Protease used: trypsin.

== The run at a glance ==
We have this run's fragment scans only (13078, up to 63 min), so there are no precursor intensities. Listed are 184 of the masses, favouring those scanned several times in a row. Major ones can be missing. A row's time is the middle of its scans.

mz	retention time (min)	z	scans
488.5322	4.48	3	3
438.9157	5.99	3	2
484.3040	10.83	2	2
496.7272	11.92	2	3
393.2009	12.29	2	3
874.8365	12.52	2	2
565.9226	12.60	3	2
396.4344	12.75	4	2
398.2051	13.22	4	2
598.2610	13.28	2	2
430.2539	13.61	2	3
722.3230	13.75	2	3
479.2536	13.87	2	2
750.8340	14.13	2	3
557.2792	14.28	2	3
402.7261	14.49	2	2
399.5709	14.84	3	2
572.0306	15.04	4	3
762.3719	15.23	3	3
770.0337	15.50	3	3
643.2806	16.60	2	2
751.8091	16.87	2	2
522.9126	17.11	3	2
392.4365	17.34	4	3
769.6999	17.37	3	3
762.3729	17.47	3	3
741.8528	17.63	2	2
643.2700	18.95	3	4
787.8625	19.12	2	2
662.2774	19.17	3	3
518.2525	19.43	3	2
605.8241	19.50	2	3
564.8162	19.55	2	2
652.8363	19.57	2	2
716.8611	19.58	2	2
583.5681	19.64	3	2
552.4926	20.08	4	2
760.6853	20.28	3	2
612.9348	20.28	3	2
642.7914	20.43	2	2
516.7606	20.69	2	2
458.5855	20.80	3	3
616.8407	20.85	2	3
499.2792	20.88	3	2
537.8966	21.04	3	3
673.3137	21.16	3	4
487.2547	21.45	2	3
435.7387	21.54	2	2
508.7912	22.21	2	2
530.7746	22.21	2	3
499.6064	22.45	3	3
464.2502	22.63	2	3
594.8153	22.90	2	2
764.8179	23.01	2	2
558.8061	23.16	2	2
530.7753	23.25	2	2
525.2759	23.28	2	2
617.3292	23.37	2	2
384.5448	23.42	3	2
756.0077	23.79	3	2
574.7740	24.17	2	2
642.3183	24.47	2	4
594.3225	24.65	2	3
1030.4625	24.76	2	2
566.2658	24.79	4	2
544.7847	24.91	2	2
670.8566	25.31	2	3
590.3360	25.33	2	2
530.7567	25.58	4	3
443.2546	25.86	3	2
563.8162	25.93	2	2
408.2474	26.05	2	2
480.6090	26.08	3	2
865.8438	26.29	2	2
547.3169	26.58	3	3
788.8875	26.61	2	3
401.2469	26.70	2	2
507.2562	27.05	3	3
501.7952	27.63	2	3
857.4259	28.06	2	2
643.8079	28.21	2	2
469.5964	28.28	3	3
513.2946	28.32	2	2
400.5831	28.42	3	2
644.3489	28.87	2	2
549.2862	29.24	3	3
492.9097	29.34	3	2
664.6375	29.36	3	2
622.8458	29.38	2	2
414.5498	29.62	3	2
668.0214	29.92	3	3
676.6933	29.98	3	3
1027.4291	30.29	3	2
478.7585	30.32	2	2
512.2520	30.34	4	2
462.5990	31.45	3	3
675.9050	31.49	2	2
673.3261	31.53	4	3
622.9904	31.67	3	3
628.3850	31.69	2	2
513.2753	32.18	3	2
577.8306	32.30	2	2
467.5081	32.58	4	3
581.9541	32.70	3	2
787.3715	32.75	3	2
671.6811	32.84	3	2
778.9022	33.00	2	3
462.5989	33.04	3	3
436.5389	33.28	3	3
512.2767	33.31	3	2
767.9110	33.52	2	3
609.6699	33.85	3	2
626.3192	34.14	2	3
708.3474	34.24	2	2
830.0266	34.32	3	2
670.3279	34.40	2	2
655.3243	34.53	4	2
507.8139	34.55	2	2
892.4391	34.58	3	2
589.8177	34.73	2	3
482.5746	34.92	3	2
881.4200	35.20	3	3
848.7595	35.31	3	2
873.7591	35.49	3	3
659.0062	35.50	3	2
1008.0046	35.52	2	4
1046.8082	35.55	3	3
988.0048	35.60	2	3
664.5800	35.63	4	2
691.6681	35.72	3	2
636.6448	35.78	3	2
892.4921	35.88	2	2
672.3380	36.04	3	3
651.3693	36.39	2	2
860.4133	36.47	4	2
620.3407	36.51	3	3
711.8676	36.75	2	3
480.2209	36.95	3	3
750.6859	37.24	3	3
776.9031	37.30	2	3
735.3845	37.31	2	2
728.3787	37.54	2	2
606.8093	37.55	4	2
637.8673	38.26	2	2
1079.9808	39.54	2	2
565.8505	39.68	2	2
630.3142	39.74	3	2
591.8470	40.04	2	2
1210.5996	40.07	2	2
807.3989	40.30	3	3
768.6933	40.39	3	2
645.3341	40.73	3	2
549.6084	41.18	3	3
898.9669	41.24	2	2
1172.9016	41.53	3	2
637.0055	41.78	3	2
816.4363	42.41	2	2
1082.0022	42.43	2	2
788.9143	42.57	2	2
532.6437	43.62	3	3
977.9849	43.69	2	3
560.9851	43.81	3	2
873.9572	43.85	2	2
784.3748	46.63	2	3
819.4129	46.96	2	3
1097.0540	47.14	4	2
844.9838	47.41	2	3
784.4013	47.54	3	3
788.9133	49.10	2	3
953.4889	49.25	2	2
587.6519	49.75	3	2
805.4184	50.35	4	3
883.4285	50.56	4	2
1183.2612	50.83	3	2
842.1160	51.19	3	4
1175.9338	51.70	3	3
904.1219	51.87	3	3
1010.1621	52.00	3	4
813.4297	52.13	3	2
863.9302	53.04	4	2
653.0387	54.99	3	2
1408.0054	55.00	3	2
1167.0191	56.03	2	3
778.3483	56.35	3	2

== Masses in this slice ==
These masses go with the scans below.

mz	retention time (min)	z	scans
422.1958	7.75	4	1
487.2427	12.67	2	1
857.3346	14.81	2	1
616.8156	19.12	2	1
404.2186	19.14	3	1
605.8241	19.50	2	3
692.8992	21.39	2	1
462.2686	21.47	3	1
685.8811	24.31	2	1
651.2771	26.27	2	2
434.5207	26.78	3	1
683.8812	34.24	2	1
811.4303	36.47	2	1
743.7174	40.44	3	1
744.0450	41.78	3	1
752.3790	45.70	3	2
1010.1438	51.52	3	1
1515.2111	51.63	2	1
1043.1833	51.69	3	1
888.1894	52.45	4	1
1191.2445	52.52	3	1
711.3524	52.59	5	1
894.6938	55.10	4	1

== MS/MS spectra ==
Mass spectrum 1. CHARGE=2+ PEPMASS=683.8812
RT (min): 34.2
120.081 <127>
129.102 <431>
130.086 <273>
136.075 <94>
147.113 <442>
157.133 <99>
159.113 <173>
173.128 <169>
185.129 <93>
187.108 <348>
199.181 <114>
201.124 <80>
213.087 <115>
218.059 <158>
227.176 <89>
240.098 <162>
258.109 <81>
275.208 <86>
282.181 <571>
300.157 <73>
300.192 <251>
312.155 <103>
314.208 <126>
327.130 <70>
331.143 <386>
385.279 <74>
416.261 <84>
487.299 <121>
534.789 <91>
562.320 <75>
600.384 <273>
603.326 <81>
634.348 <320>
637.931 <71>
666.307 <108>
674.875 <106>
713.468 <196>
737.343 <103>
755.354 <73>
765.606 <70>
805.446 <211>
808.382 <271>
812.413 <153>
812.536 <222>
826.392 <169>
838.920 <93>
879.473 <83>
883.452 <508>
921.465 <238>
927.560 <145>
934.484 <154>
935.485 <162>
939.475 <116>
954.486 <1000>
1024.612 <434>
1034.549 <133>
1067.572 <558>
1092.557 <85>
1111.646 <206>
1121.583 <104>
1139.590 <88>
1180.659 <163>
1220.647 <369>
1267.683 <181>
Possible peptides:
#1 VSILAAIDEASKK plus a sodium ion in place of a proton (+21.982 Da), site not determined 90%
Peak annotations:
120.081 <127> = ?
129.102 <431> = y1-H2O
130.086 <273> = y1-NH3
136.075 <94> = ?
147.113 <442> = y1
157.133 <99> = int(LA-CO)
159.113 <173> = a2
173.128 <169> = int(SI-CO)
185.129 <93> = int(LA)
187.108 <348> = b2
199.181 <114> = int(IL-CO)
201.124 <80> = int(SI)
213.087 <115> = ?
218.059 <158> = ?
227.176 <89> = int(IL)
240.098 <162> = ?
258.109 <81> = ?
275.208 <86> = y2
282.181 <571> = b3-H2O
300.157 <73> = ?
300.192 <251> = b3
312.155 <103> = ?
314.208 <126> = int(SIL)
327.130 <70> = ?
331.143 <386> = ?
385.279 <74> = ?
416.261 <84> = ?
487.299 <121> = ?
534.789 <91> = ?
562.320 <75> = y5
600.384 <273> = ?
603.326 <81> = ?
634.348 <320> = y12 2+
637.931 <71> = ?
666.307 <108> = ?
674.875 <106> = precursor-H2O 2+
713.468 <196> = ?
737.343 <103> = ?
755.354 <73> = ?
765.606 <70> = ?
805.446 <211> = b8
808.382 <271> = ?
812.413 <153> = y7
812.536 <222> = ?
826.392 <169> = ?
838.920 <93> = ?
879.473 <83> = ?
883.452 <508> = y8
921.465 <238> = ?
927.560 <145> = ?
934.484 <154> = b9
935.485 <162> = b9 isotope
939.475 <116> = ?
954.486 <1000> = y9
1024.612 <434> = ?
1034.549 <133> = ?
1067.572 <558> = y10
1092.557 <85> = b11
1111.646 <206> = ?
1121.583 <104> = ?
1139.590 <88> = ?
1180.659 <163> = y11
1220.647 <369> = b12
1267.683 <181> = y12

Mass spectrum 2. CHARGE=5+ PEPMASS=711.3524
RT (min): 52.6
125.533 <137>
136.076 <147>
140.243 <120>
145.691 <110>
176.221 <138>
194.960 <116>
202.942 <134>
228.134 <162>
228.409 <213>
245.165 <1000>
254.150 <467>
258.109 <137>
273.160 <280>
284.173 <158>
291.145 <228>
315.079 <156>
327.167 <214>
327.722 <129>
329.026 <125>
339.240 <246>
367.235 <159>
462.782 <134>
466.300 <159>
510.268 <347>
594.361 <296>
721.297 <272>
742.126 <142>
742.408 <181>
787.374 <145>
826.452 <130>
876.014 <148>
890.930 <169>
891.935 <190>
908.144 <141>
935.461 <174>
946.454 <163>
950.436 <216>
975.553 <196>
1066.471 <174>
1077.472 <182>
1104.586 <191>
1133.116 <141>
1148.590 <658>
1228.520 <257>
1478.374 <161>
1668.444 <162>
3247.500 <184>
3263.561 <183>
Possible peptides:
#1 EC(cam)VGFGAVQEVPVGLVQPASAILYDYYNPEHK isolated at M+3 70%
#2 EC(cam)VGFGAVQEVPVGLVQ(deam)PASAILYDYYNPEHK isolated at M+2 15%
The 1 Da shift has two readings: isotope or deamidation.
Peak annotations under the best match:
125.533 <137> = ?
136.076 <147> = Imm-Y
140.243 <120> = ?
145.691 <110> = ?
176.221 <138> = ?
194.960 <116> = ?
202.942 <134> = ?
228.134 <162> = int(GAV)
228.409 <213> = ?
245.165 <1000> = ?
254.150 <467> = int(PVG)
258.109 <137> = ?
273.160 <280> = ?
284.173 <158> = y2
291.145 <228> = ?
315.079 <156> = ?
327.167 <214> = int(PASA)
327.722 <129> = ?
329.026 <125> = ?
339.240 <246> = ?
367.235 <159> = int(PVGL)
462.782 <134> = ?
466.300 <159> = int(PVGLV)
510.268 <347> = y4
594.361 <296> = int(PVGLVQ)
721.297 <272> = b7
742.126 <142> = ?
742.408 <181> = ?
787.374 <145> = y6
826.452 <130> = ?
876.014 <148> = ?
890.930 <169> = y15 2+
891.935 <190> = ?
908.144 <141> = ?
935.461 <174> = ?
946.454 <163> = y16-NH3 2+
950.436 <216> = y7
975.553 <196> = ?
1066.471 <174> = ?
1077.472 <182> = b10
1104.586 <191> = ?
1133.116 <141> = ?
1148.590 <658> = ?
1228.520 <257> = y9
1478.374 <161> = ?
1668.444 <162> = ?
3247.500 <184> = ?
3263.561 <183> = ?

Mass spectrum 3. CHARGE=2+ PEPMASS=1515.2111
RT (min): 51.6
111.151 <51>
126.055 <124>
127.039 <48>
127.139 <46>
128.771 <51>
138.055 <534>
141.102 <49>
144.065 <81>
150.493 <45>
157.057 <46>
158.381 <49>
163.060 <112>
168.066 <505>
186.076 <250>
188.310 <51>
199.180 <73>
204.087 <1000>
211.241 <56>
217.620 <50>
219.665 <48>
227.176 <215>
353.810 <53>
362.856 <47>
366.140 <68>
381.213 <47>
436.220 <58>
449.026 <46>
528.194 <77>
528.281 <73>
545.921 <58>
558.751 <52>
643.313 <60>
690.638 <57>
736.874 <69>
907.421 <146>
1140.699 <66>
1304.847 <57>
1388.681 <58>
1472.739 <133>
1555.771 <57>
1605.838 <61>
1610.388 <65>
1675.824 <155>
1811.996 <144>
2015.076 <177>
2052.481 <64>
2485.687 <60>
Possible peptides:
#1 ILIPALGN(HexNAc2Hex5)ITYDFSFK isolated at M+1 90%
Peak annotations:
111.151 <51> = ?
126.055 <124> = ?
127.039 <48> = ?
127.139 <46> = ?
128.771 <51> = ?
138.055 <534> = HexNAc fragment
141.102 <49> = ?
144.065 <81> = HexNAc fragment
150.493 <45> = ?
157.057 <46> = ?
158.381 <49> = ?
163.060 <112> = ?
168.066 <505> = HexNAc-2H2O
186.076 <250> = HexNAc-H2O
188.310 <51> = ?
199.180 <73> = a2
204.087 <1000> = HexNAc
211.241 <56> = ?
217.620 <50> = ?
219.665 <48> = ?
227.176 <215> = b2
353.810 <53> = ?
362.856 <47> = ?
366.140 <68> = HexHexNAc
381.213 <47> = y3
436.220 <58> = ?
449.026 <46> = ?
528.194 <77> = Hex2HexNAc
528.281 <73> = y4
545.921 <58> = ?
558.751 <52> = ?
643.313 <60> = y5
690.638 <57> = ?
736.874 <69> = y13 2+
907.421 <146> = y7
1140.699 <66> = ?
1304.847 <57> = ?
1388.681 <58> = ?
1472.739 <133> = y13
1555.771 <57> = ?
1605.838 <61> = ?
1610.388 <65> = ?
1675.824 <155> = ?
1811.996 <144> = Y0
2015.076 <177> = Y1
2052.481 <64> = ?
2485.687 <60> = ?

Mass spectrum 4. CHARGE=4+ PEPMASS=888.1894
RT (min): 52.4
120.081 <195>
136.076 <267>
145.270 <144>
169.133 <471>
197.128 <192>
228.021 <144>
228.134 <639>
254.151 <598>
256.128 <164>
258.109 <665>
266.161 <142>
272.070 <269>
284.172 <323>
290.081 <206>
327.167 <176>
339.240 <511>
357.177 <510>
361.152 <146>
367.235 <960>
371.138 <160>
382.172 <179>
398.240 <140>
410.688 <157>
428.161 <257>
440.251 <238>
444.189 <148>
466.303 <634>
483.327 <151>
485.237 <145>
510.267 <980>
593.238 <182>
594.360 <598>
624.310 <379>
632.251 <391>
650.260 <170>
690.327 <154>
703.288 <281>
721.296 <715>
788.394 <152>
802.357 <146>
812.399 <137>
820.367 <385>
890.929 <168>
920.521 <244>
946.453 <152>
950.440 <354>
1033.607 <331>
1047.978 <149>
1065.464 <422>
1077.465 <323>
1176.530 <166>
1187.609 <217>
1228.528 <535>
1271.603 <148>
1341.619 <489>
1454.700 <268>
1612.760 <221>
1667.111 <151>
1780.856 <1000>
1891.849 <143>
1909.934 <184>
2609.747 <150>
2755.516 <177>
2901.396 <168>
Possible peptides:
#1 EC(cam)VGFGAVQEVPVGLVQPASAILYDYYNPEHK 99%
Peak annotations:
120.081 <195> = Imm-F
136.076 <267> = Imm-Y
145.270 <144> = ?
169.133 <471> = int(VP-CO)
197.128 <192> = int(VP)
228.021 <144> = ?
228.134 <639> = int(VQ)
254.151 <598> = int(PVG)
256.128 <164> = int(PAS)
258.109 <665> = int(QE)
266.161 <142> = y2-H2O
272.070 <269> = b2-H2O
284.172 <323> = y2
290.081 <206> = b2
327.167 <176> = int(PASA)
339.240 <511> = ?
357.177 <510> = int(VQE)
361.152 <146> = a3
367.235 <960> = int(PVGL)
371.138 <160> = b3-H2O
382.172 <179> = ?
398.240 <140> = int(GLVQ)
410.688 <157> = ?
428.161 <257> = b4-H2O
440.251 <238> = int(PASAI)
444.189 <148> = ?
466.303 <634> = int(PVGLV)
483.327 <151> = ?
485.237 <145> = ?
510.267 <980> = y4
593.238 <182> = b5
594.360 <598> = int(PVGLVQ)
624.310 <379> = y5
632.251 <391> = b6-H2O
650.260 <170> = b6
690.327 <154> = ?
703.288 <281> = b7-H2O
721.296 <715> = b7
788.394 <152> = ?
802.357 <146> = b8-H2O
812.399 <137> = ?
820.367 <385> = b8
890.929 <168> = y15 2+
920.521 <244> = ?
946.453 <152> = y16-NH3 2+
950.440 <354> = y7
1033.607 <331> = ?
1047.978 <149> = ?
1065.464 <422> = y8
1077.465 <323> = b10
1176.530 <166> = b11
1187.609 <217> = y21 2+
1228.528 <535> = y9
1271.603 <148> = ?
1341.619 <489> = y10
1454.700 <268> = y11
1612.760 <221> = y13
1667.111 <151> = ?
1780.856 <1000> = y15
1891.849 <143> = ?
1909.934 <184> = ?
2609.747 <150> = ?
2755.516 <177> = ?
2901.396 <168> = ?

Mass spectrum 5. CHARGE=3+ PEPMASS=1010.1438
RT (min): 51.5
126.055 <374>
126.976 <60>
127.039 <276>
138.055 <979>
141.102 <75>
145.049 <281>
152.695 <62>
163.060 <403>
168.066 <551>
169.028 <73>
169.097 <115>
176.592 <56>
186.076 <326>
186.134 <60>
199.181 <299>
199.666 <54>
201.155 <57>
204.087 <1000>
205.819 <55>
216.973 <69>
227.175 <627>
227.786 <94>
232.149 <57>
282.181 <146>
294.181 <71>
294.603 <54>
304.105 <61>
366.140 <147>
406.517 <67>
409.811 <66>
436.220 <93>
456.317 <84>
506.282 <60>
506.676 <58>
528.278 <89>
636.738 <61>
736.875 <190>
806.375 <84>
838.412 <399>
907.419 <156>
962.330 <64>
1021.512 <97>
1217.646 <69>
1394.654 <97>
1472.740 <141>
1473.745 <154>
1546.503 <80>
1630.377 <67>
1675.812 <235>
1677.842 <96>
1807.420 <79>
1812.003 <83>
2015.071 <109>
Possible peptides:
#1 ILIPALGN(HexNAc2Hex5)ITYDFSFK 90%
Peak annotations:
126.055 <374> = ?
126.976 <60> = ?
127.039 <276> = ?
138.055 <979> = HexNAc fragment
141.102 <75> = int(PA-CO)
145.049 <281> = ?
152.695 <62> = ?
163.060 <403> = ?
168.066 <551> = HexNAc-2H2O
169.028 <73> = ?
169.097 <115> = int(PA)
176.592 <56> = ?
186.076 <326> = HexNAc-H2O
186.134 <60> = ?
199.181 <299> = a2
199.666 <54> = ?
201.155 <57> = ?
204.087 <1000> = HexNAc
205.819 <55> = ?
216.973 <69> = ?
227.175 <627> = b2
227.786 <94> = ?
232.149 <57> = ?
282.181 <146> = int(IPA)
294.181 <71> = y2
294.603 <54> = ?
304.105 <61> = ?
366.140 <147> = HexHexNAc
406.517 <67> = ?
409.811 <66> = ?
436.220 <93> = ?
456.317 <84> = ?
506.282 <60> = ?
506.676 <58> = ?
528.278 <89> = y4
636.738 <61> = ?
736.875 <190> = y13 2+
806.375 <84> = y6
838.412 <399> = ?
907.419 <156> = y7
962.330 <64> = ?
1021.512 <97> = ?
1217.646 <69> = ?
1394.654 <97> = ?
1472.740 <141> = y13
1473.745 <154> = y13 isotope
1546.503 <80> = ?
1630.377 <67> = ?
1675.812 <235> = ?
1677.842 <96> = ?
1807.420 <79> = ?
1812.003 <83> = Y0
2015.071 <109> = Y1

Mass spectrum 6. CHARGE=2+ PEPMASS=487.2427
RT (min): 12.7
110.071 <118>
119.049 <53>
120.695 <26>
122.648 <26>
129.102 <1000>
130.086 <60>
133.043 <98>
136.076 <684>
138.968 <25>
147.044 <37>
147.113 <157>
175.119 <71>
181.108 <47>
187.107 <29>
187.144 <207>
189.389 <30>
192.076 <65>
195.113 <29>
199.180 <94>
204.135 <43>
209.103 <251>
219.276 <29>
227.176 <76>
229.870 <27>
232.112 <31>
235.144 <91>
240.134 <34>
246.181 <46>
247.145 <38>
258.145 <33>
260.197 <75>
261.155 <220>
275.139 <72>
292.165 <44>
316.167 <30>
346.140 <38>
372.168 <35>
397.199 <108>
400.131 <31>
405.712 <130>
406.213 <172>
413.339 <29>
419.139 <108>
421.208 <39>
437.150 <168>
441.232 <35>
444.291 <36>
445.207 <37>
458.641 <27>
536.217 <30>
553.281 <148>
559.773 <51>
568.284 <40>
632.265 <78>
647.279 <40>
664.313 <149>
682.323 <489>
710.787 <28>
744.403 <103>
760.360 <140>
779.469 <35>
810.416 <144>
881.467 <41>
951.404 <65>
Possible peptides:
#1 YKEFC(cam)VK 99%
Peak annotations:
110.071 <118> = ?
119.049 <53> = ?
120.695 <26> = ?
122.648 <26> = ?
129.102 <1000> = y1-H2O
130.086 <60> = y1-NH3
133.043 <98> = Imm-C(cam)
136.076 <684> = Imm-Y
138.968 <25> = ?
147.044 <37> = ?
147.113 <157> = y1
175.119 <71> = ?
181.108 <47> = ?
187.107 <29> = ?
187.144 <207> = ?
189.389 <30> = ?
192.076 <65> = ?
195.113 <29> = ?
199.180 <94> = ?
204.135 <43> = ?
209.103 <251> = ?
219.276 <29> = ?
227.176 <76> = ?
229.870 <27> = ?
232.112 <31> = ?
235.144 <91> = ?
240.134 <34> = ?
246.181 <46> = y2
247.145 <38> = ?
258.145 <33> = ?
260.197 <75> = ?
261.155 <220> = ?
275.139 <72> = b2-NH3
292.165 <44> = b2
316.167 <30> = ?
346.140 <38> = ?
372.168 <35> = ?
397.199 <108> = y6-NH3 2+
400.131 <31> = ?
405.712 <130> = y6 2+
406.213 <172> = y3
413.339 <29> = ?
419.139 <108> = int(EFC(cam)-H2O)
421.208 <39> = b3
437.150 <168> = int(EFC(cam))
441.232 <35> = ?
444.291 <36> = ?
445.207 <37> = ?
458.641 <27> = ?
536.217 <30> = int(EFC(cam)V)
553.281 <148> = y4
559.773 <51> = ?
568.284 <40> = ?
632.265 <78> = ?
647.279 <40> = ?
664.313 <149> = y5-H2O
682.323 <489> = y5
710.787 <28> = ?
744.403 <103> = ?
760.360 <140> = ?
779.469 <35> = ?
810.416 <144> = y6
881.467 <41> = ?
951.404 <65> = ?

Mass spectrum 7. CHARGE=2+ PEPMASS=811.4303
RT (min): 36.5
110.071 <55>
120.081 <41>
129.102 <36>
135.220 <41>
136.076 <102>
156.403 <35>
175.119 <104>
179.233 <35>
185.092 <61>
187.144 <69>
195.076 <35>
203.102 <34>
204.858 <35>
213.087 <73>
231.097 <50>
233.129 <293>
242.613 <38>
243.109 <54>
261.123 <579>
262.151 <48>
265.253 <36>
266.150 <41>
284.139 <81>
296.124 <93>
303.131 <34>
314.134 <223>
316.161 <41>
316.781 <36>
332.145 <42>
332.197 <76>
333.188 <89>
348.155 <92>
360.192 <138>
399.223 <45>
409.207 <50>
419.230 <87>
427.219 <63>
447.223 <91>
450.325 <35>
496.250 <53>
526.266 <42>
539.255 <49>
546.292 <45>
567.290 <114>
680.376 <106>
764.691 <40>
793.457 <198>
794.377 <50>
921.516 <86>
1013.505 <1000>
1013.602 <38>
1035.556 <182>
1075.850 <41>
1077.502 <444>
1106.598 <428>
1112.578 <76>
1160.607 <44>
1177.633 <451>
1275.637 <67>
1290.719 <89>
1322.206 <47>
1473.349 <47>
Possible peptides:
#1 ETTLAANQLLAYASR 99%
Peak annotations:
110.071 <55> = ?
120.081 <41> = ?
129.102 <36> = ?
135.220 <41> = ?
136.076 <102> = Imm-Y
156.403 <35> = ?
175.119 <104> = y1
179.233 <35> = ?
185.092 <61> = ?
187.144 <69> = ?
195.076 <35> = ?
203.102 <34> = a2
204.858 <35> = ?
213.087 <73> = b2-H2O
231.097 <50> = b2
233.129 <293> = ?
242.613 <38> = ?
243.109 <54> = ?
261.123 <579> = ?
262.151 <48> = y2
265.253 <36> = ?
266.150 <41> = ?
284.139 <81> = ?
296.124 <93> = ?
303.131 <34> = ?
314.134 <223> = b3-H2O
316.161 <41> = y3-NH3
316.781 <36> = ?
332.145 <42> = b3
332.197 <76> = ?
333.188 <89> = y3
348.155 <92> = ?
360.192 <138> = ?
399.223 <45> = ?
409.207 <50> = ?
419.230 <87> = int(LAYA)
427.219 <63> = b4-H2O
447.223 <91> = ?
450.325 <35> = ?
496.250 <53> = y4
526.266 <42> = ?
539.255 <49> = ?
546.292 <45> = ?
567.290 <114> = y5
680.376 <106> = y6
764.691 <40> = ?
793.457 <198> = y7
794.377 <50> = ?
921.516 <86> = y8
1013.505 <1000> = ?
1013.602 <38> = ?
1035.556 <182> = y9
1075.850 <41> = ?
1077.502 <444> = ?
1106.598 <428> = y10
1112.578 <76> = ?
1160.607 <44> = y11-NH3
1177.633 <451> = y11
1275.637 <67> = ?
1290.719 <89> = y12
1322.206 <47> = ?
1473.349 <47> = ?

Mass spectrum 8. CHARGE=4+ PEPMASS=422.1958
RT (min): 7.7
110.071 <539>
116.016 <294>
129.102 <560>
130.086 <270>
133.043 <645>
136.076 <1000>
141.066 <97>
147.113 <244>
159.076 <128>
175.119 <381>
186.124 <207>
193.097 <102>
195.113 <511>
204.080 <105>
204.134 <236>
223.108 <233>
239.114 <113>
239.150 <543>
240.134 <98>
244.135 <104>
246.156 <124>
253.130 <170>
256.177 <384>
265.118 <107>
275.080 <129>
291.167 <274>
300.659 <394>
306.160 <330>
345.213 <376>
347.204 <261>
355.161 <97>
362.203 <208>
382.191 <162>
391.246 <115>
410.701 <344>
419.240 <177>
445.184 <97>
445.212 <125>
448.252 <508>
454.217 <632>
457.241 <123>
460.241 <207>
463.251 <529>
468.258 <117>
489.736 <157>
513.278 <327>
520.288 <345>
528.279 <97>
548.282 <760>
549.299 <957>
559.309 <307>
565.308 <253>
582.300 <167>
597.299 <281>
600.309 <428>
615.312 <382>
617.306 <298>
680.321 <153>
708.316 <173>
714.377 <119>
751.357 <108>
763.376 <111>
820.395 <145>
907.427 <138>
Possible peptides:
#1 VRYEC(cam)ASGYHTASGK 99%
Peak annotations:
110.071 <539> = Imm-H
116.016 <294> = ?
129.102 <560> = y1-H2O
130.086 <270> = y1-NH3
133.043 <645> = Imm-C(cam)
136.076 <1000> = Imm-Y
141.066 <97> = int(AS-H2O)
147.113 <244> = y1
159.076 <128> = int(AS)
175.119 <381> = ?
186.124 <207> = y2-H2O
193.097 <102> = ?
195.113 <511> = ?
204.080 <105> = ?
204.134 <236> = y2
223.108 <233> = ?
239.114 <113> = int(HT)
239.150 <543> = b2-NH3
240.134 <98> = ?
244.135 <104> = ?
246.156 <124> = ?
253.130 <170> = ?
256.177 <384> = b2
265.118 <107> = ?
275.080 <129> = ?
291.167 <274> = y3
300.659 <394> = y6 2+
306.160 <330> = ?
345.213 <376> = ?
347.204 <261> = ?
355.161 <97> = ?
362.203 <208> = y4
382.191 <162> = y7 2+
391.246 <115> = a3
410.701 <344> = y8 2+
419.240 <177> = b3
445.184 <97> = int(SGYH)
445.212 <125> = y9-H2O 2+
448.252 <508> = ?
454.217 <632> = y9 2+
457.241 <123> = ?
460.241 <207> = ?
463.251 <529> = y5
468.258 <117> = ?
489.736 <157> = y10 2+
513.278 <327> = ?
520.288 <345> = a4
528.279 <97> = ?
548.282 <760> = b4
549.299 <957> = ?
559.309 <307> = ?
565.308 <253> = ?
582.300 <167> = y6-H2O
597.299 <281> = ?
600.309 <428> = y6
615.312 <382> = ?
617.306 <298> = ?
680.321 <153> = a5
708.316 <173> = b5
714.377 <119> = ?
751.357 <108> = ?
763.376 <111> = y7
820.395 <145> = y8
907.427 <138> = y9

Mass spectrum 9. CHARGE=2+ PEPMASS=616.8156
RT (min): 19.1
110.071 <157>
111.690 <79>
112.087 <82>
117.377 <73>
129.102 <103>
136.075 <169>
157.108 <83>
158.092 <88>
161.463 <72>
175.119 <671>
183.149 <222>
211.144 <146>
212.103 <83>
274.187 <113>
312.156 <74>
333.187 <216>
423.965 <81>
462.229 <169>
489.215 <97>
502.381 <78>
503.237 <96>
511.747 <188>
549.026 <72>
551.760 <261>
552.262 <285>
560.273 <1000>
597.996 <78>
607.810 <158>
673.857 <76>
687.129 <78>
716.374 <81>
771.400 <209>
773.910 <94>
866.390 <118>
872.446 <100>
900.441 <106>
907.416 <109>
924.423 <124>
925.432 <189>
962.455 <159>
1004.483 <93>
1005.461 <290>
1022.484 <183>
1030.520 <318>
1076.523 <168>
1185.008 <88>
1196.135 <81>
Possible peptides:
#1 LPPNVVEESAR plus a sodium ion in place of a proton (+21.982 Da), site not determined 90%
Peak annotations:
110.071 <157> = ?
111.690 <79> = ?
112.087 <82> = Imm-R-NH3
117.377 <73> = ?
129.102 <103> = ?
136.075 <169> = ?
157.108 <83> = y1-H2O
158.092 <88> = y1-NH3
161.463 <72> = ?
175.119 <671> = y1
183.149 <222> = a2
211.144 <146> = b2
212.103 <83> = int(PN)
274.187 <113> = ?
312.156 <74> = ?
333.187 <216> = y3
423.965 <81> = ?
462.229 <169> = y4
489.215 <97> = ?
502.381 <78> = ?
503.237 <96> = y9-NH3 2+
511.747 <188> = y9 2+
549.026 <72> = ?
551.760 <261> = y10-NH3 2+
552.262 <285> = y10-NH3 2+ isotope
560.273 <1000> = y10 2+
597.996 <78> = ?
607.810 <158> = precursor-H2O 2+
673.857 <76> = ?
687.129 <78> = ?
716.374 <81> = ?
771.400 <209> = b7
773.910 <94> = ?
866.390 <118> = ?
872.446 <100> = a8
900.441 <106> = b8
907.416 <109> = y8-H2O
924.423 <124> = ?
925.432 <189> = y8
962.455 <159> = ?
1004.483 <93> = y9-H2O
1005.461 <290> = y9-NH3
1022.484 <183> = y9
1030.520 <318> = ?
1076.523 <168> = ?
1185.008 <88> = ?
1196.135 <81> = ?

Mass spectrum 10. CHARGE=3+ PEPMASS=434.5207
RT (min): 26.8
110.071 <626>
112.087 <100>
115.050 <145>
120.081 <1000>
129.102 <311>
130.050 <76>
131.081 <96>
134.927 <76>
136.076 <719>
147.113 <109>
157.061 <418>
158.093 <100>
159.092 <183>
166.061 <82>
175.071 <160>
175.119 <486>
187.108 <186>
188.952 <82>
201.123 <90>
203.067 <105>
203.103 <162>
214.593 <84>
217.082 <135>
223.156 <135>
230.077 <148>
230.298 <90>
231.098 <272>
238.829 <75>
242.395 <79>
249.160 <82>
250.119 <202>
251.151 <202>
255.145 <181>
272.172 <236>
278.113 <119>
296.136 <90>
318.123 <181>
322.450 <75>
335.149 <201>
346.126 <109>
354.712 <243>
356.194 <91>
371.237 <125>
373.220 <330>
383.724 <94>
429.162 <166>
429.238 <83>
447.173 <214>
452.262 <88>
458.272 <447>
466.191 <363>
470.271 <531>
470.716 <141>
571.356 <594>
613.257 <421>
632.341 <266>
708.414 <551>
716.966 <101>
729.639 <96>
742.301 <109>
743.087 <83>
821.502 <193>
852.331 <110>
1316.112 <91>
Possible peptides:
#1 TEDTIEFMC(cam)R 99%
Peak annotations:
110.071 <626> = ?
112.087 <100> = Imm-R-NH3
115.050 <145> = ?
120.081 <1000> = Imm-F
129.102 <311> = ?
130.050 <76> = ?
131.081 <96> = ?
134.927 <76> = ?
136.076 <719> = ?
147.113 <109> = ?
157.061 <418> = ?
158.093 <100> = y1-NH3
159.092 <183> = ?
166.061 <82> = ?
175.071 <160> = ?
175.119 <486> = y1
187.108 <186> = ?
188.952 <82> = ?
201.123 <90> = ?
203.067 <105> = ?
203.103 <162> = a2
214.593 <84> = ?
217.082 <135> = ?
223.156 <135> = ?
230.077 <148> = ?
230.298 <90> = ?
231.098 <272> = b2
238.829 <75> = ?
242.395 <79> = ?
249.160 <82> = ?
250.119 <202> = ?
251.151 <202> = ?
255.145 <181> = ?
272.172 <236> = ?
278.113 <119> = ?
296.136 <90> = ?
318.123 <181> = y2-NH3
322.450 <75> = ?
335.149 <201> = y2
346.126 <109> = b3
354.712 <243> = ?
356.194 <91> = ?
371.237 <125> = ?
373.220 <330> = ?
383.724 <94> = ?
429.162 <166> = b4-H2O
429.238 <83> = ?
447.173 <214> = b4
452.262 <88> = ?
458.272 <447> = ?
466.191 <363> = y3
470.271 <531> = ?
470.716 <141> = ?
571.356 <594> = ?
613.257 <421> = y4
632.341 <266> = ?
708.414 <551> = ?
716.966 <101> = ?
729.639 <96> = ?
742.301 <109> = y5
743.087 <83> = ?
821.502 <193> = ?
852.331 <110> = ?
1316.112 <91> = ?

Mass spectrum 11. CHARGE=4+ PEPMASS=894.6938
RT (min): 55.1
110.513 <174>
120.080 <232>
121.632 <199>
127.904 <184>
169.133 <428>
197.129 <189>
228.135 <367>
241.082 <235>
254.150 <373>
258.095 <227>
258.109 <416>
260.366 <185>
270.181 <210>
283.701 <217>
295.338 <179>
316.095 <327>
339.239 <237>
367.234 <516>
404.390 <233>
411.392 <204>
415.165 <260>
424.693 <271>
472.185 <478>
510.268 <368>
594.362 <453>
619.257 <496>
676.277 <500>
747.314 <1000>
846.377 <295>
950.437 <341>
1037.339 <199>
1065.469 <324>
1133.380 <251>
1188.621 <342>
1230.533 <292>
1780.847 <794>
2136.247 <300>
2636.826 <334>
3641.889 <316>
Possible peptides:
#1 (+26)-EC(cam)VGFGAVQEVPVGLVQPASAILYDYYNPEHK 40%
Peak annotations:
110.513 <174> = ?
120.080 <232> = Imm-F
121.632 <199> = ?
127.904 <184> = ?
169.133 <428> = int(VP-CO)
197.129 <189> = int(VP)
228.135 <367> = int(VQ)
241.082 <235> = ?
254.150 <373> = int(PVG)
258.095 <227> = ?
258.109 <416> = int(QE)
260.366 <185> = ?
270.181 <210> = int(VGL)
283.701 <217> = ?
295.338 <179> = ?
316.095 <327> = b2
339.239 <237> = ?
367.234 <516> = int(PVGL)
404.390 <233> = ?
411.392 <204> = ?
415.165 <260> = b3
424.693 <271> = ?
472.185 <478> = b4
510.268 <368> = y4
594.362 <453> = int(PVGLVQ)
619.257 <496> = b5
676.277 <500> = b6
747.314 <1000> = b7
846.377 <295> = b8
950.437 <341> = y7
1037.339 <199> = ?
1065.469 <324> = y8
1133.380 <251> = ?
1188.621 <342> = ?
1230.533 <292> = ?
1780.847 <794> = y15
2136.247 <300> = ?
2636.826 <334> = ?
3641.889 <316> = ?

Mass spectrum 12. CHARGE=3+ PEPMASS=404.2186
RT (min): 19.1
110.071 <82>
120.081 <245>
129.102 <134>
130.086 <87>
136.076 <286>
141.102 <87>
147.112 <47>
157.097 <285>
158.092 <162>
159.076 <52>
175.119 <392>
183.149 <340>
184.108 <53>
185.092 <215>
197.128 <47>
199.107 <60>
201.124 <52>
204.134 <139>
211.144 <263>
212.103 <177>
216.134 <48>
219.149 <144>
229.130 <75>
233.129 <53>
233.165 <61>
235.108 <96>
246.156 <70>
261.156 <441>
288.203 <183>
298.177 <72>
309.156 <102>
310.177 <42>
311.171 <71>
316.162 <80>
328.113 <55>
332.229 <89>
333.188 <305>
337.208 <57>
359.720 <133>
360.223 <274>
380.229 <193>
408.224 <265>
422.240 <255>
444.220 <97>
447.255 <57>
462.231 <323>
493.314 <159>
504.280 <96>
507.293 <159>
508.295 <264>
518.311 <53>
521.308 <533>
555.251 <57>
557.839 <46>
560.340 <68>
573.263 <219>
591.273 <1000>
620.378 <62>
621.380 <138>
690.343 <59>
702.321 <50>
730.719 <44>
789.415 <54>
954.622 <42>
Against scan 9, the neutral mass is about 21.98 Da lighter. Shared peaks include scan 9's b2, y1, y3 and y4.
Possible peptides:
#1 LPPNVVEESAR 99%
Peak annotations:
110.071 <82> = ?
120.081 <245> = ?
129.102 <134> = ?
130.086 <87> = ?
136.076 <286> = ?
141.102 <87> = ?
147.112 <47> = ?
157.097 <285> = ?
158.092 <162> = y1-NH3
159.076 <52> = int(SA)
175.119 <392> = y1
183.149 <340> = a2
184.108 <53> = int(PN-CO)
185.092 <215> = ?
197.128 <47> = ?
199.107 <60> = ?
201.124 <52> = ?
204.134 <139> = ?
211.144 <263> = b2
212.103 <177> = int(PN)
216.134 <48> = ?
219.149 <144> = ?
229.130 <75> = y2-NH3
233.129 <53> = ?
233.165 <61> = ?
235.108 <96> = ?
246.156 <70> = y2
261.156 <441> = ?
288.203 <183> = ?
298.177 <72> = ?
309.156 <102> = int(PPN)
310.177 <42> = ?
311.171 <71> = int(PNV)
316.162 <80> = y3-NH3
328.113 <55> = ?
332.229 <89> = ?
333.188 <305> = y3
337.208 <57> = ?
359.720 <133> = ?
360.223 <274> = ?
380.229 <193> = ?
408.224 <265> = int(PPNV)
422.240 <255> = b4
444.220 <97> = y4-H2O
447.255 <57> = ?
462.231 <323> = y4
493.314 <159> = a5
504.280 <96> = b5-NH3
507.293 <159> = int(PPNVV)
508.295 <264> = ?
518.311 <53> = ?
521.308 <533> = b5
555.251 <57> = ?
557.839 <46> = ?
560.340 <68> = ?
573.263 <219> = y5-H2O
591.273 <1000> = y5
620.378 <62> = b6
621.380 <138> = ?
690.343 <59> = y6
702.321 <50> = ?
730.719 <44> = ?
789.415 <54> = y7
954.622 <42> = ?

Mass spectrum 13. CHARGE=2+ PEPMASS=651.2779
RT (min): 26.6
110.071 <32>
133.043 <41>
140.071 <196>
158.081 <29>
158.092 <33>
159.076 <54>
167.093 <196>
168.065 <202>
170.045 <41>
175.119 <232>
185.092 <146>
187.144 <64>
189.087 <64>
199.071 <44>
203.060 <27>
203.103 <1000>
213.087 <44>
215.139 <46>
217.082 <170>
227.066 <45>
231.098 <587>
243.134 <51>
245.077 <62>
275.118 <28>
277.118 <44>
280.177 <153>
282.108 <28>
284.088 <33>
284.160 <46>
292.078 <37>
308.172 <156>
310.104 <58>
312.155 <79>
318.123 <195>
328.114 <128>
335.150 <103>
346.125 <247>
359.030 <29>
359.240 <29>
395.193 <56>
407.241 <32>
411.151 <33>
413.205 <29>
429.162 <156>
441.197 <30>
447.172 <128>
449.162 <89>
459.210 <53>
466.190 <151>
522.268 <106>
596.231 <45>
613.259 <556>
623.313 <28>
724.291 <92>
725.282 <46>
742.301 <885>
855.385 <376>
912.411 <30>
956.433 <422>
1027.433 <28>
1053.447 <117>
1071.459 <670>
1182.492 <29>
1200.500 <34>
The same neutral mass as scan 10, at another charge and at about the same time. Recurring here: that scan's b2, b3, b4, y1, y2, y3, y4 and y5.
Possible peptides:
#1 TEDTIEFMC(cam)R 99%
Peak annotations:
110.071 <32> = ?
133.043 <41> = Imm-C(cam)
140.071 <196> = ?
158.081 <29> = ?
158.092 <33> = y1-NH3
159.076 <54> = ?
167.093 <196> = ?
168.065 <202> = ?
170.045 <41> = ?
175.119 <232> = y1
185.092 <146> = ?
187.144 <64> = int(TI-CO)
189.087 <64> = int(DT-CO)
199.071 <44> = int(DT-H2O)
203.060 <27> = ?
203.103 <1000> = a2
213.087 <44> = b2-H2O
215.139 <46> = int(TI)
217.082 <170> = int(DT)
227.066 <45> = int(ED-H2O)
231.098 <587> = b2
243.134 <51> = int(IE)
245.077 <62> = int(ED)
275.118 <28> = ?
277.118 <44> = int(EF)
280.177 <153> = ?
282.108 <28> = ?
284.088 <33> = ?
284.160 <46> = ?
292.078 <37> = int(MC(cam))
308.172 <156> = ?
310.104 <58> = ?
312.155 <79> = ?
318.123 <195> = y2-NH3
328.114 <128> = b3-H2O
335.150 <103> = y2
346.125 <247> = b3
359.030 <29> = ?
359.240 <29> = ?
395.193 <56> = ?
407.241 <32> = ?
411.151 <33> = ?
413.205 <29> = ?
429.162 <156> = b4-H2O
441.197 <30> = ?
447.172 <128> = b4
449.162 <89> = y3-NH3
459.210 <53> = int(EDTI)
466.190 <151> = y3
522.268 <106> = ?
596.231 <45> = y4-NH3
613.259 <556> = y4
623.313 <28> = ?
724.291 <92> = y5-H2O
725.282 <46> = ?
742.301 <885> = y5
855.385 <376> = y6
912.411 <30> = ?
956.433 <422> = y7
1027.433 <28> = ?
1053.447 <117> = y8-H2O
1071.459 <670> = y8
1182.492 <29> = y9-H2O
1200.500 <34> = y9

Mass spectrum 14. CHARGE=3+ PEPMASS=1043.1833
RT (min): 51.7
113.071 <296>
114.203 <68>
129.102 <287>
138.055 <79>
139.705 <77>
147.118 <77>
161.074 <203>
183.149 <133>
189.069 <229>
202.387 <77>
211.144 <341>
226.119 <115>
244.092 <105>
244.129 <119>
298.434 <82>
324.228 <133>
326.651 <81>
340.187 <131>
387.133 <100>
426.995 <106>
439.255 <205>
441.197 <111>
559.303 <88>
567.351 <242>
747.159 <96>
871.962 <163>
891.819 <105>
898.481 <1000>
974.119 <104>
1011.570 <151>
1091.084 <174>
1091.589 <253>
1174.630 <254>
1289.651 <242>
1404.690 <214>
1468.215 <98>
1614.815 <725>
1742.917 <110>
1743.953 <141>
Possible peptides:
#1 GMTDQDGLEPIIDKPLDDYLPLEMVGPR 90%
Peak annotations:
113.071 <296> = ?
114.203 <68> = ?
129.102 <287> = ?
138.055 <79> = ?
139.705 <77> = ?
147.118 <77> = ?
161.074 <203> = a2
183.149 <133> = int(PI-CO)
189.069 <229> = b2
202.387 <77> = ?
211.144 <341> = int(PI)
226.119 <115> = ?
244.092 <105> = int(DQ)
244.129 <119> = int(DK)
298.434 <82> = ?
324.228 <133> = int(PII)
326.651 <81> = ?
340.187 <131> = int(LEP)
387.133 <100> = b4-H2O
426.995 <106> = ?
439.255 <205> = int(PIID)
441.197 <111> = int(PLDD)
559.303 <88> = y5
567.351 <242> = int(PIIDK)
747.159 <96> = ?
871.962 <163> = y15 2+
891.819 <105> = ?
898.481 <1000> = y8
974.119 <104> = ?
1011.570 <151> = y9
1091.084 <174> = y19 2+
1091.589 <253> = y19 2+ isotope
1174.630 <254> = y10
1289.651 <242> = y11
1404.690 <214> = y12
1468.215 <98> = b27-H2O 2+
1614.815 <725> = y14
1742.917 <110> = y15
1743.953 <141> = ?

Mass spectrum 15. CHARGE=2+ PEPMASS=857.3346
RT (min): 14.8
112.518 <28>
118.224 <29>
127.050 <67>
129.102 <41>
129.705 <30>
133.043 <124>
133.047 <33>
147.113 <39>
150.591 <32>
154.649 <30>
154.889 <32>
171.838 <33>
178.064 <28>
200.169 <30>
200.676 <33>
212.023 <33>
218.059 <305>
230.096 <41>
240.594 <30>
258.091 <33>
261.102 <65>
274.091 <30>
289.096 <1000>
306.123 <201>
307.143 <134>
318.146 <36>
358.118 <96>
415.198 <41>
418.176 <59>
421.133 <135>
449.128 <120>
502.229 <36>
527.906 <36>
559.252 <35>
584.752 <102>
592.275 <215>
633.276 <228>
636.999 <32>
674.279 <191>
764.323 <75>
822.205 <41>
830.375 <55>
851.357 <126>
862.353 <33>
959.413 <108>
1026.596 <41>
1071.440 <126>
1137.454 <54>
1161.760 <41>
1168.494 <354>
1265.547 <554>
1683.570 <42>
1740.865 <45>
Possible peptides:
#1 C(cam)GAC(cam)PPGYSGDGVEC(cam)K 99%
Peak annotations:
112.518 <28> = ?
118.224 <29> = ?
127.050 <67> = ?
129.102 <41> = y1-H2O
129.705 <30> = ?
133.043 <124> = a1
133.047 <33> = ?
147.113 <39> = y1
150.591 <32> = ?
154.649 <30> = ?
154.889 <32> = ?
171.838 <33> = ?
178.064 <28> = ?
200.169 <30> = ?
200.676 <33> = ?
212.023 <33> = ?
218.059 <305> = b2
230.096 <41> = int(C(cam)P-CO)
240.594 <30> = ?
258.091 <33> = int(C(cam)P)
261.102 <65> = a3
274.091 <30> = ?
289.096 <1000> = b3
306.123 <201> = ?
307.143 <134> = y2
318.146 <36> = int(PGY)
358.118 <96> = ?
415.198 <41> = int(PPGY)
418.176 <59> = y3-H2O
421.133 <135> = a4
449.128 <120> = b4
502.229 <36> = int(PPGYS)
527.906 <36> = ?
559.252 <35> = int(PPGYSG)
584.752 <102> = y11 2+
592.275 <215> = y5
633.276 <228> = y12 2+
636.999 <32> = ?
674.279 <191> = ?
764.323 <75> = y7
822.205 <41> = ?
830.375 <55> = ?
851.357 <126> = y8
862.353 <33> = ?
959.413 <108> = ?
1026.596 <41> = ?
1071.440 <126> = y10
1137.454 <54> = ?
1161.760 <41> = ?
1168.494 <354> = y11
1265.547 <554> = y12
1683.570 <42> = ?
1740.865 <45> = ?

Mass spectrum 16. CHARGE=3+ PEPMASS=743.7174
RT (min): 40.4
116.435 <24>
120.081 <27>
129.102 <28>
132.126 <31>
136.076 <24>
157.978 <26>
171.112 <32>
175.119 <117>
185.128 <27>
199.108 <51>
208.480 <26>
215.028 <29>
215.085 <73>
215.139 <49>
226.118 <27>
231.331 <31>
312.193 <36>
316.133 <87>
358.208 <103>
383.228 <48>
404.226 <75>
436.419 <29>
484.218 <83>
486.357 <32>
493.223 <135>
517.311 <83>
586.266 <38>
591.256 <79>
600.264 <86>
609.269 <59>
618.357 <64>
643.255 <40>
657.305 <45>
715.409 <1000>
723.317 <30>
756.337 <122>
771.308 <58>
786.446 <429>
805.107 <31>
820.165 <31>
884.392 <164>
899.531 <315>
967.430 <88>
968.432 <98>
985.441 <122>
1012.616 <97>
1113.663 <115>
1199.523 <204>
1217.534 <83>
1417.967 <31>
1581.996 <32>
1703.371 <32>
Possible peptides:
#1 LPQGC(cam)AEQTMTLLAPTLAASR 98%
Peak annotations:
116.435 <24> = ?
120.081 <27> = ?
129.102 <28> = ?
132.126 <31> = ?
136.076 <24> = ?
157.978 <26> = ?
171.112 <32> = int(PT-CO)
175.119 <117> = y1
185.128 <27> = int(LA)
199.108 <51> = int(PT)
208.480 <26> = ?
215.028 <29> = ?
215.085 <73> = ?
215.139 <49> = int(TL)
226.118 <27> = int(PQ)
231.331 <31> = ?
312.193 <36> = int(PTL)
316.133 <87> = ?
358.208 <103> = y7 2+
383.228 <48> = int(LAPT)
404.226 <75> = y4
436.419 <29> = ?
484.218 <83> = ?
486.357 <32> = ?
493.223 <135> = ?
517.311 <83> = y5
586.266 <38> = ?
591.256 <79> = ?
600.264 <86> = ?
609.269 <59> = ?
618.357 <64> = y6
643.255 <40> = int(PQGC(cam)AE)
657.305 <45> = ?
715.409 <1000> = y7
723.317 <30> = ?
756.337 <122> = b7
771.308 <58> = ?
786.446 <429> = y8
805.107 <31> = ?
820.165 <31> = ?
884.392 <164> = b8
899.531 <315> = y9
967.430 <88> = b9-H2O
968.432 <98> = b9-H2O isotope
985.441 <122> = b9
1012.616 <97> = y10
1113.663 <115> = y11
1199.523 <204> = b11-H2O
1217.534 <83> = b11
1417.967 <31> = ?
1581.996 <32> = ?
1703.371 <32> = ?

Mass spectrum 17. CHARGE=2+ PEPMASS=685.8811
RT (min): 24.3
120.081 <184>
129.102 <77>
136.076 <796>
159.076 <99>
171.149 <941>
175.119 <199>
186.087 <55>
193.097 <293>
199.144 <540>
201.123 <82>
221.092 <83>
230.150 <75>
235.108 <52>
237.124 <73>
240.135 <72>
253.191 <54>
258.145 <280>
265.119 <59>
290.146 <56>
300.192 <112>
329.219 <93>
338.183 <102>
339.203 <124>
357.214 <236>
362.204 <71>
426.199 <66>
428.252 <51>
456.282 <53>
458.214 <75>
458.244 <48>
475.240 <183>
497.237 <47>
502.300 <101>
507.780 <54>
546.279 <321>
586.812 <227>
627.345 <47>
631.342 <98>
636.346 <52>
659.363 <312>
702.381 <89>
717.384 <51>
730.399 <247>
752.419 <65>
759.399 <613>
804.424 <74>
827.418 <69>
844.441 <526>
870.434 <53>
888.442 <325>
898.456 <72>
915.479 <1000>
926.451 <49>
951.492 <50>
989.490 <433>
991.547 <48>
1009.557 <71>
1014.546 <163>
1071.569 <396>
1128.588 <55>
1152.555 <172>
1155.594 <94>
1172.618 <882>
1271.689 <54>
Possible peptides:
#1 VVTGVANALAHRY 99%
Peak annotations:
120.081 <184> = ?
129.102 <77> = ?
136.076 <796> = Imm-Y
159.076 <99> = int(TG)
171.149 <941> = a2
175.119 <199> = ?
186.087 <55> = int(AN)
193.097 <293> = ?
199.144 <540> = b2
201.123 <82> = int(VT)
221.092 <83> = ?
230.150 <75> = ?
235.108 <52> = ?
237.124 <73> = ?
240.135 <72> = int(VTG-H2O)
253.191 <54> = ?
258.145 <280> = int(VTG)
265.119 <59> = ?
290.146 <56> = ?
300.192 <112> = b3
329.219 <93> = a4
338.183 <102> = y2
339.203 <124> = b4-H2O
357.214 <236> = b4
362.204 <71> = ?
426.199 <66> = ?
428.252 <51> = ?
456.282 <53> = b5
458.214 <75> = y3-NH3
458.244 <48> = y8 2+
475.240 <183> = y3
497.237 <47> = ?
502.300 <101> = ?
507.780 <54> = y9 2+
546.279 <321> = y4
586.812 <227> = y11 2+
627.345 <47> = y12-H2O 2+
631.342 <98> = ?
636.346 <52> = y12 2+
659.363 <312> = y5
702.381 <89> = ?
717.384 <51> = ?
730.399 <247> = y6
752.419 <65> = ?
759.399 <613> = ?
804.424 <74> = ?
827.418 <69> = y7-NH3
844.441 <526> = y7
870.434 <53> = ?
888.442 <325> = ?
898.456 <72> = y8-NH3
915.479 <1000> = y8
926.451 <49> = ?
951.492 <50> = ?
989.490 <433> = ?
991.547 <48> = ?
1009.557 <71> = ?
1014.546 <163> = y9
1071.569 <396> = y10
1128.588 <55> = ?
1152.555 <172> = ?
1155.594 <94> = y11-NH3
1172.618 <882> = y11
1271.689 <54> = y12

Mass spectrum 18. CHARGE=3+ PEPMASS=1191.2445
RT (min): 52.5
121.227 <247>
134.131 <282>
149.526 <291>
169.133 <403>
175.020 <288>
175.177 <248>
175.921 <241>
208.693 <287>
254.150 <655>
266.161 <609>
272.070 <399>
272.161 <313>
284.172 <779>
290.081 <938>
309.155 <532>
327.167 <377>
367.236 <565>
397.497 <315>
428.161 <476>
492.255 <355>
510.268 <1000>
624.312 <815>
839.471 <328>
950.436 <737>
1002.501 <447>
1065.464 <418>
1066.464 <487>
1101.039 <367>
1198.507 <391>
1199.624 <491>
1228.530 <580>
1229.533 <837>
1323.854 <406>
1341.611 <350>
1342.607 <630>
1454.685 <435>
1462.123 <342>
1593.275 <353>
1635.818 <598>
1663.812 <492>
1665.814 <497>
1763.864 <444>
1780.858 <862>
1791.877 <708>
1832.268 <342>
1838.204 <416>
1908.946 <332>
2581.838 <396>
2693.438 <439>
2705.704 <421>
Possible peptides:
#1 EC(cam)VGFGAVQEVPVGLVQPASAILYDYYNPEHK with a sodium ion in place of a proton (+21.982 Da) (unlocalised) 40%
Peak annotations:
121.227 <247> = ?
134.131 <282> = ?
149.526 <291> = ?
169.133 <403> = ?
175.020 <288> = ?
175.177 <248> = ?
175.921 <241> = ?
208.693 <287> = ?
254.150 <655> = int(PVG)
266.161 <609> = y2-H2O
272.070 <399> = b2-H2O
272.161 <313> = int(SAI)
284.172 <779> = y2
290.081 <938> = b2
309.155 <532> = ?
327.167 <377> = int(PASA)
367.236 <565> = int(PVGL)
397.497 <315> = ?
428.161 <476> = b4-H2O
492.255 <355> = y4-H2O
510.268 <1000> = y4
624.312 <815> = y5
839.471 <328> = ?
950.436 <737> = y7
1002.501 <447> = ?
1065.464 <418> = y8
1066.464 <487> = y8 isotope
1101.039 <367> = ?
1198.507 <391> = b11
1199.624 <491> = ?
1228.530 <580> = y9
1229.533 <837> = y9 isotope
1323.854 <406> = ?
1341.611 <350> = y10
1342.607 <630> = ?
1454.685 <435> = y11
1462.123 <342> = ?
1593.275 <353> = ?
1635.818 <598> = a16
1663.812 <492> = b16
1665.814 <497> = ?
1763.864 <444> = ?
1780.858 <862> = y15
1791.877 <708> = b17
1832.268 <342> = ?
1838.204 <416> = ?
1908.946 <332> = ?
2581.838 <396> = ?
2693.438 <439> = ?
2705.704 <421> = ?

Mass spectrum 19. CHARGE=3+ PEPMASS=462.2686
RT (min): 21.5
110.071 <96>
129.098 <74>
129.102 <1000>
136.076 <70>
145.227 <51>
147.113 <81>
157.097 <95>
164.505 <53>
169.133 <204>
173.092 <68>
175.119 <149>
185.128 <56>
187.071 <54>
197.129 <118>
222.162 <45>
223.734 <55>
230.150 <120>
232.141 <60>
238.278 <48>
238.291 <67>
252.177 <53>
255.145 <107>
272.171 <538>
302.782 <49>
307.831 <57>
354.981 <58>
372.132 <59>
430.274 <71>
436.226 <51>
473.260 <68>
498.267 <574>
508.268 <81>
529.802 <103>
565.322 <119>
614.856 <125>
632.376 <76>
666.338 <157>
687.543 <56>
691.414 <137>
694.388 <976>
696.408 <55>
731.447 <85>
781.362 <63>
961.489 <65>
Possible peptides: not identified

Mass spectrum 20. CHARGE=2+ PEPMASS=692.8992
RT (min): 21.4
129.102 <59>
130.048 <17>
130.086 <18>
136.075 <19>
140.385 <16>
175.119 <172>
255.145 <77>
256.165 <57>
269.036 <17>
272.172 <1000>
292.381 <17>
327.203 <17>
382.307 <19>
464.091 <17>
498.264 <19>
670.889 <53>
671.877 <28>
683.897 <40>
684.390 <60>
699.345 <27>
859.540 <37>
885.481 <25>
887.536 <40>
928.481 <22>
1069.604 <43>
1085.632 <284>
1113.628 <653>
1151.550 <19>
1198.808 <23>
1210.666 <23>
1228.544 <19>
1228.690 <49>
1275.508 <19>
Possible peptides: none found

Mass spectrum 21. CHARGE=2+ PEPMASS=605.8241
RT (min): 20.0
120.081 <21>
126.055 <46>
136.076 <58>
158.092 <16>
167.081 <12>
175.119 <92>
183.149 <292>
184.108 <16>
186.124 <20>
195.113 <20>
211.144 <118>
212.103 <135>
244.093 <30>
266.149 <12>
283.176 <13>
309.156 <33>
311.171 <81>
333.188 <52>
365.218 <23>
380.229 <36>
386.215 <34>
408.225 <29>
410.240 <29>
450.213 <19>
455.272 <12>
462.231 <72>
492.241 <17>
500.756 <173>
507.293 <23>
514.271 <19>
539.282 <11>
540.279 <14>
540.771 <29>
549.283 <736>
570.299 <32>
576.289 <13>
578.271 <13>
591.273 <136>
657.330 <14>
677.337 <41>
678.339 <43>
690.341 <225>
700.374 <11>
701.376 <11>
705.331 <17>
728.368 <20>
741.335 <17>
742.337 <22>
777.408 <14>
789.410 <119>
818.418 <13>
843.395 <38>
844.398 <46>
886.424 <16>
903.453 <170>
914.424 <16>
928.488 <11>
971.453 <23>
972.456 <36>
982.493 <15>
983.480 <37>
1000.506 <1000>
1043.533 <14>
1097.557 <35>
Same neutral mass as scan 12, at another charge. Recurring here: scan 12's b2, y1, y3, y4, y5, y6 and y7.
Possible peptides:
#1 LPPNVVEESAR 99%
Peak annotations:
120.081 <21> = ?
126.055 <46> = ?
136.076 <58> = ?
158.092 <16> = y1-NH3
167.081 <12> = ?
175.119 <92> = y1
183.149 <292> = a2
184.108 <16> = int(PN-CO)
186.124 <20> = ?
195.113 <20> = int(PP)
211.144 <118> = b2
212.103 <135> = int(PN)
244.093 <30> = ?
266.149 <12> = ?
283.176 <13> = ?
309.156 <33> = int(PPN)
311.171 <81> = int(PNV)
333.188 <52> = y3
365.218 <23> = ?
380.229 <36> = ?
386.215 <34> = ?
408.225 <29> = int(PPNV)
410.240 <29> = int(PNVV)
450.213 <19> = ?
455.272 <12> = ?
462.231 <72> = y4
492.241 <17> = y9-NH3 2+
500.756 <173> = y9 2+
507.293 <23> = int(PPNVV)
514.271 <19> = ?
539.282 <11> = int(PNVVE)
540.279 <14> = y10-H2O 2+
540.771 <29> = y10-NH3 2+
549.283 <736> = y10 2+
570.299 <32> = ?
576.289 <13> = ?
578.271 <13> = ?
591.273 <136> = y5
657.330 <14> = ?
677.337 <41> = ?
678.339 <43> = ?
690.341 <225> = y6
700.374 <11> = ?
701.376 <11> = ?
705.331 <17> = ?
728.368 <20> = ?
741.335 <17> = ?
742.337 <22> = ?
777.408 <14> = ?
789.410 <119> = y7
818.418 <13> = ?
843.395 <38> = ?
844.398 <46> = ?
886.424 <16> = y8-NH3
903.453 <170> = y8
914.424 <16> = ?
928.488 <11> = ?
971.453 <23> = ?
972.456 <36> = ?
982.493 <15> = y9-H2O
983.480 <37> = y9-NH3
1000.506 <1000> = y9
1043.533 <14> = ?
1097.557 <35> = y10

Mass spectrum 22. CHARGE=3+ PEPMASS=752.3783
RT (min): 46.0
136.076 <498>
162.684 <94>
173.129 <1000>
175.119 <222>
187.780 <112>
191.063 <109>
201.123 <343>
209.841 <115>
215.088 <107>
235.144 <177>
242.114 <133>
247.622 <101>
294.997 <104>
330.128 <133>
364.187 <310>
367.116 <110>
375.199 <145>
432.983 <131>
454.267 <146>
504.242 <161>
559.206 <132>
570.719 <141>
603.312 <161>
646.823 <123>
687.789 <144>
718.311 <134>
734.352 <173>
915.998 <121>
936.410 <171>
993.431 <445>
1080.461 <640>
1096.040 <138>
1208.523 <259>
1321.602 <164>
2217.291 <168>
Possible peptides:
#1 SIYVSATVILQSGSDMVEAER 99%
Peak annotations:
136.076 <498> = Imm-Y
162.684 <94> = ?
173.129 <1000> = a2
175.119 <222> = y1
187.780 <112> = ?
191.063 <109> = ?
201.123 <343> = b2
209.841 <115> = ?
215.088 <107> = ?
235.144 <177> = ?
242.114 <133> = ?
247.622 <101> = ?
294.997 <104> = ?
330.128 <133> = int(EAE)
364.187 <310> = b3
367.116 <110> = ?
375.199 <145> = y3
432.983 <131> = ?
454.267 <146> = ?
504.242 <161> = y4
559.206 <132> = ?
570.719 <141> = ?
603.312 <161> = y5
646.823 <123> = ?
687.789 <144> = ?
718.311 <134> = ?
734.352 <173> = y6
915.998 <121> = ?
936.410 <171> = y8
993.431 <445> = y9
1080.461 <640> = y10
1096.040 <138> = ?
1208.523 <259> = y11
1321.602 <164> = y12
2217.291 <168> = ?

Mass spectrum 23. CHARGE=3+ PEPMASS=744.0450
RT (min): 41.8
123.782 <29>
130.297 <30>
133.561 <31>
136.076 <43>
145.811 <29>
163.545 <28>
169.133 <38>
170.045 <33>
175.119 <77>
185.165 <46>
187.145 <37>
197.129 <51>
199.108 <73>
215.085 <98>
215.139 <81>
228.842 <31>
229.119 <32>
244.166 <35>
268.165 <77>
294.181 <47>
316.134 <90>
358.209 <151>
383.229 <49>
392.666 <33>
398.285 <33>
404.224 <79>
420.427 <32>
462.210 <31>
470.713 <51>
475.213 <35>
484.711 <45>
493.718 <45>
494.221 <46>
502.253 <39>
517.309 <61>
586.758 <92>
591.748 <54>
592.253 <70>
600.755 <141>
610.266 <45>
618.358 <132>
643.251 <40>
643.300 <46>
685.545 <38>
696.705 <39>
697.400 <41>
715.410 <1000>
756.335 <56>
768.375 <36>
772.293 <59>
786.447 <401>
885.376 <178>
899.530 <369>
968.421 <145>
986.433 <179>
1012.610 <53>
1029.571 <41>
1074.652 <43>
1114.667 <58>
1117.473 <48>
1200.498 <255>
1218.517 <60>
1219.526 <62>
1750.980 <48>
Against scan 16, the neutral mass is about 0.98 Da heavier. Recurring here: scan 16's y4, y5, y6, y7, y7 2+, y8, y9 and y10. Moved by the same mass: scan 16's b8 to 885.376, b9 to 986.433, b11 to 1218.517.
Possible peptides:
#1 LPQGC(cam)AEQ(deam)TMTLLAPTLAASR 85%
#2 LPQ(deam)GC(cam)AEQTMTLLAPTLAASR 10%
The peaks do not settle the modification site.
Peak annotations under the best match:
123.782 <29> = ?
130.297 <30> = ?
133.561 <31> = ?
136.076 <43> = ?
145.811 <29> = ?
163.545 <28> = ?
169.133 <38> = ?
170.045 <33> = ?
175.119 <77> = y1
185.165 <46> = ?
187.145 <37> = int(TL-CO)
197.129 <51> = int(TL-H2O)
199.108 <73> = int(PT)
215.085 <98> = ?
215.139 <81> = int(TL)
228.842 <31> = ?
229.119 <32> = ?
244.166 <35> = ?
268.165 <77> = ?
294.181 <47> = ?
316.134 <90> = ?
358.209 <151> = y7 2+
383.229 <49> = int(LAPT)
392.666 <33> = ?
398.285 <33> = ?
404.224 <79> = y4
420.427 <32> = ?
462.210 <31> = ?
470.713 <51> = ?
475.213 <35> = ?
484.711 <45> = ?
493.718 <45> = ?
494.221 <46> = ?
502.253 <39> = ?
517.309 <61> = y5
586.758 <92> = ?
591.748 <54> = ?
592.253 <70> = ?
600.755 <141> = ?
610.266 <45> = b6-NH3
618.358 <132> = y6
643.251 <40> = int(PQGC(cam)AE)
643.300 <46> = ?
685.545 <38> = ?
696.705 <39> = ?
697.400 <41> = y7-H2O
715.410 <1000> = y7
756.335 <56> = b7
768.375 <36> = ?
772.293 <59> = ?
786.447 <401> = y8
885.376 <178> = b8
899.530 <369> = y9
968.421 <145> = b9-H2O
986.433 <179> = b9
1012.610 <53> = y10
1029.571 <41> = ?
1074.652 <43> = ?
1114.667 <58> = ?
1117.473 <48> = b10
1200.498 <255> = b11-H2O
1218.517 <60> = b11
1219.526 <62> = b11 isotope
1750.980 <48> = ?

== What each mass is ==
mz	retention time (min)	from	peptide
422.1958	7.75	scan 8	VRYEC(cam)ASGYHTASGK
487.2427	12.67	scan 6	YKEFC(cam)VK
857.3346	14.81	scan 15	C(cam)GAC(cam)PPGYSGDGVEC(cam)K
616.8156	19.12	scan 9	LPPNVVEESAR with a sodium ion in place of a proton (+21.982 Da) (unlocalised)
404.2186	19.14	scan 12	LPPNVVEESAR
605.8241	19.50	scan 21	LPPNVVEESAR
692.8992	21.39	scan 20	unlabelled
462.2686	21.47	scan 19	unlabelled
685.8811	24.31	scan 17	VVTGVANALAHRY
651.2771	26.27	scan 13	TEDTIEFMC(cam)R
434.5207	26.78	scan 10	TEDTIEFMC(cam)R
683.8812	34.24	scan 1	VSILAAIDEASKK with a sodium ion in place of a proton (+21.982 Da); the site is not settled
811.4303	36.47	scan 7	ETTLAANQLLAYASR
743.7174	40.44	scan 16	LPQGC(cam)AEQTMTLLAPTLAASR
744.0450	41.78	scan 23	LPQGC(cam)AEQ(deam)TMTLLAPTLAASR (site uncertain)
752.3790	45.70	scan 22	SIYVSATVILQSGSDMVEAER
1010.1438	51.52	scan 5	ILIPALGN(HexNAc2Hex5)ITYDFSFK
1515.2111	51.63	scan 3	ILIPALGN(HexNAc2Hex5)ITYDFSFK isolated at M+1
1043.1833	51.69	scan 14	GMTDQDGLEPIIDKPLDDYLPLEMVGPR
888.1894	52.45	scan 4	EC(cam)VGFGAVQEVPVGLVQPASAILYDYYNPEHK
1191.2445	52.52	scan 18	EC(cam)VGFGAVQEVPVGLVQPASAILYDYYNPEHK + a sodium ion in place of a proton (+21.982 Da) (site open) (only a guess)
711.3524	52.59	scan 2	EC(cam)VGFGAVQEVPVGLVQPASAILYDYYNPEHK isolated at M+3 (uncertain)
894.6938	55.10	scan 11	(+26)-EC(cam)VGFGAVQEVPVGLVQPASAILYDYYNPEHK (only a guess)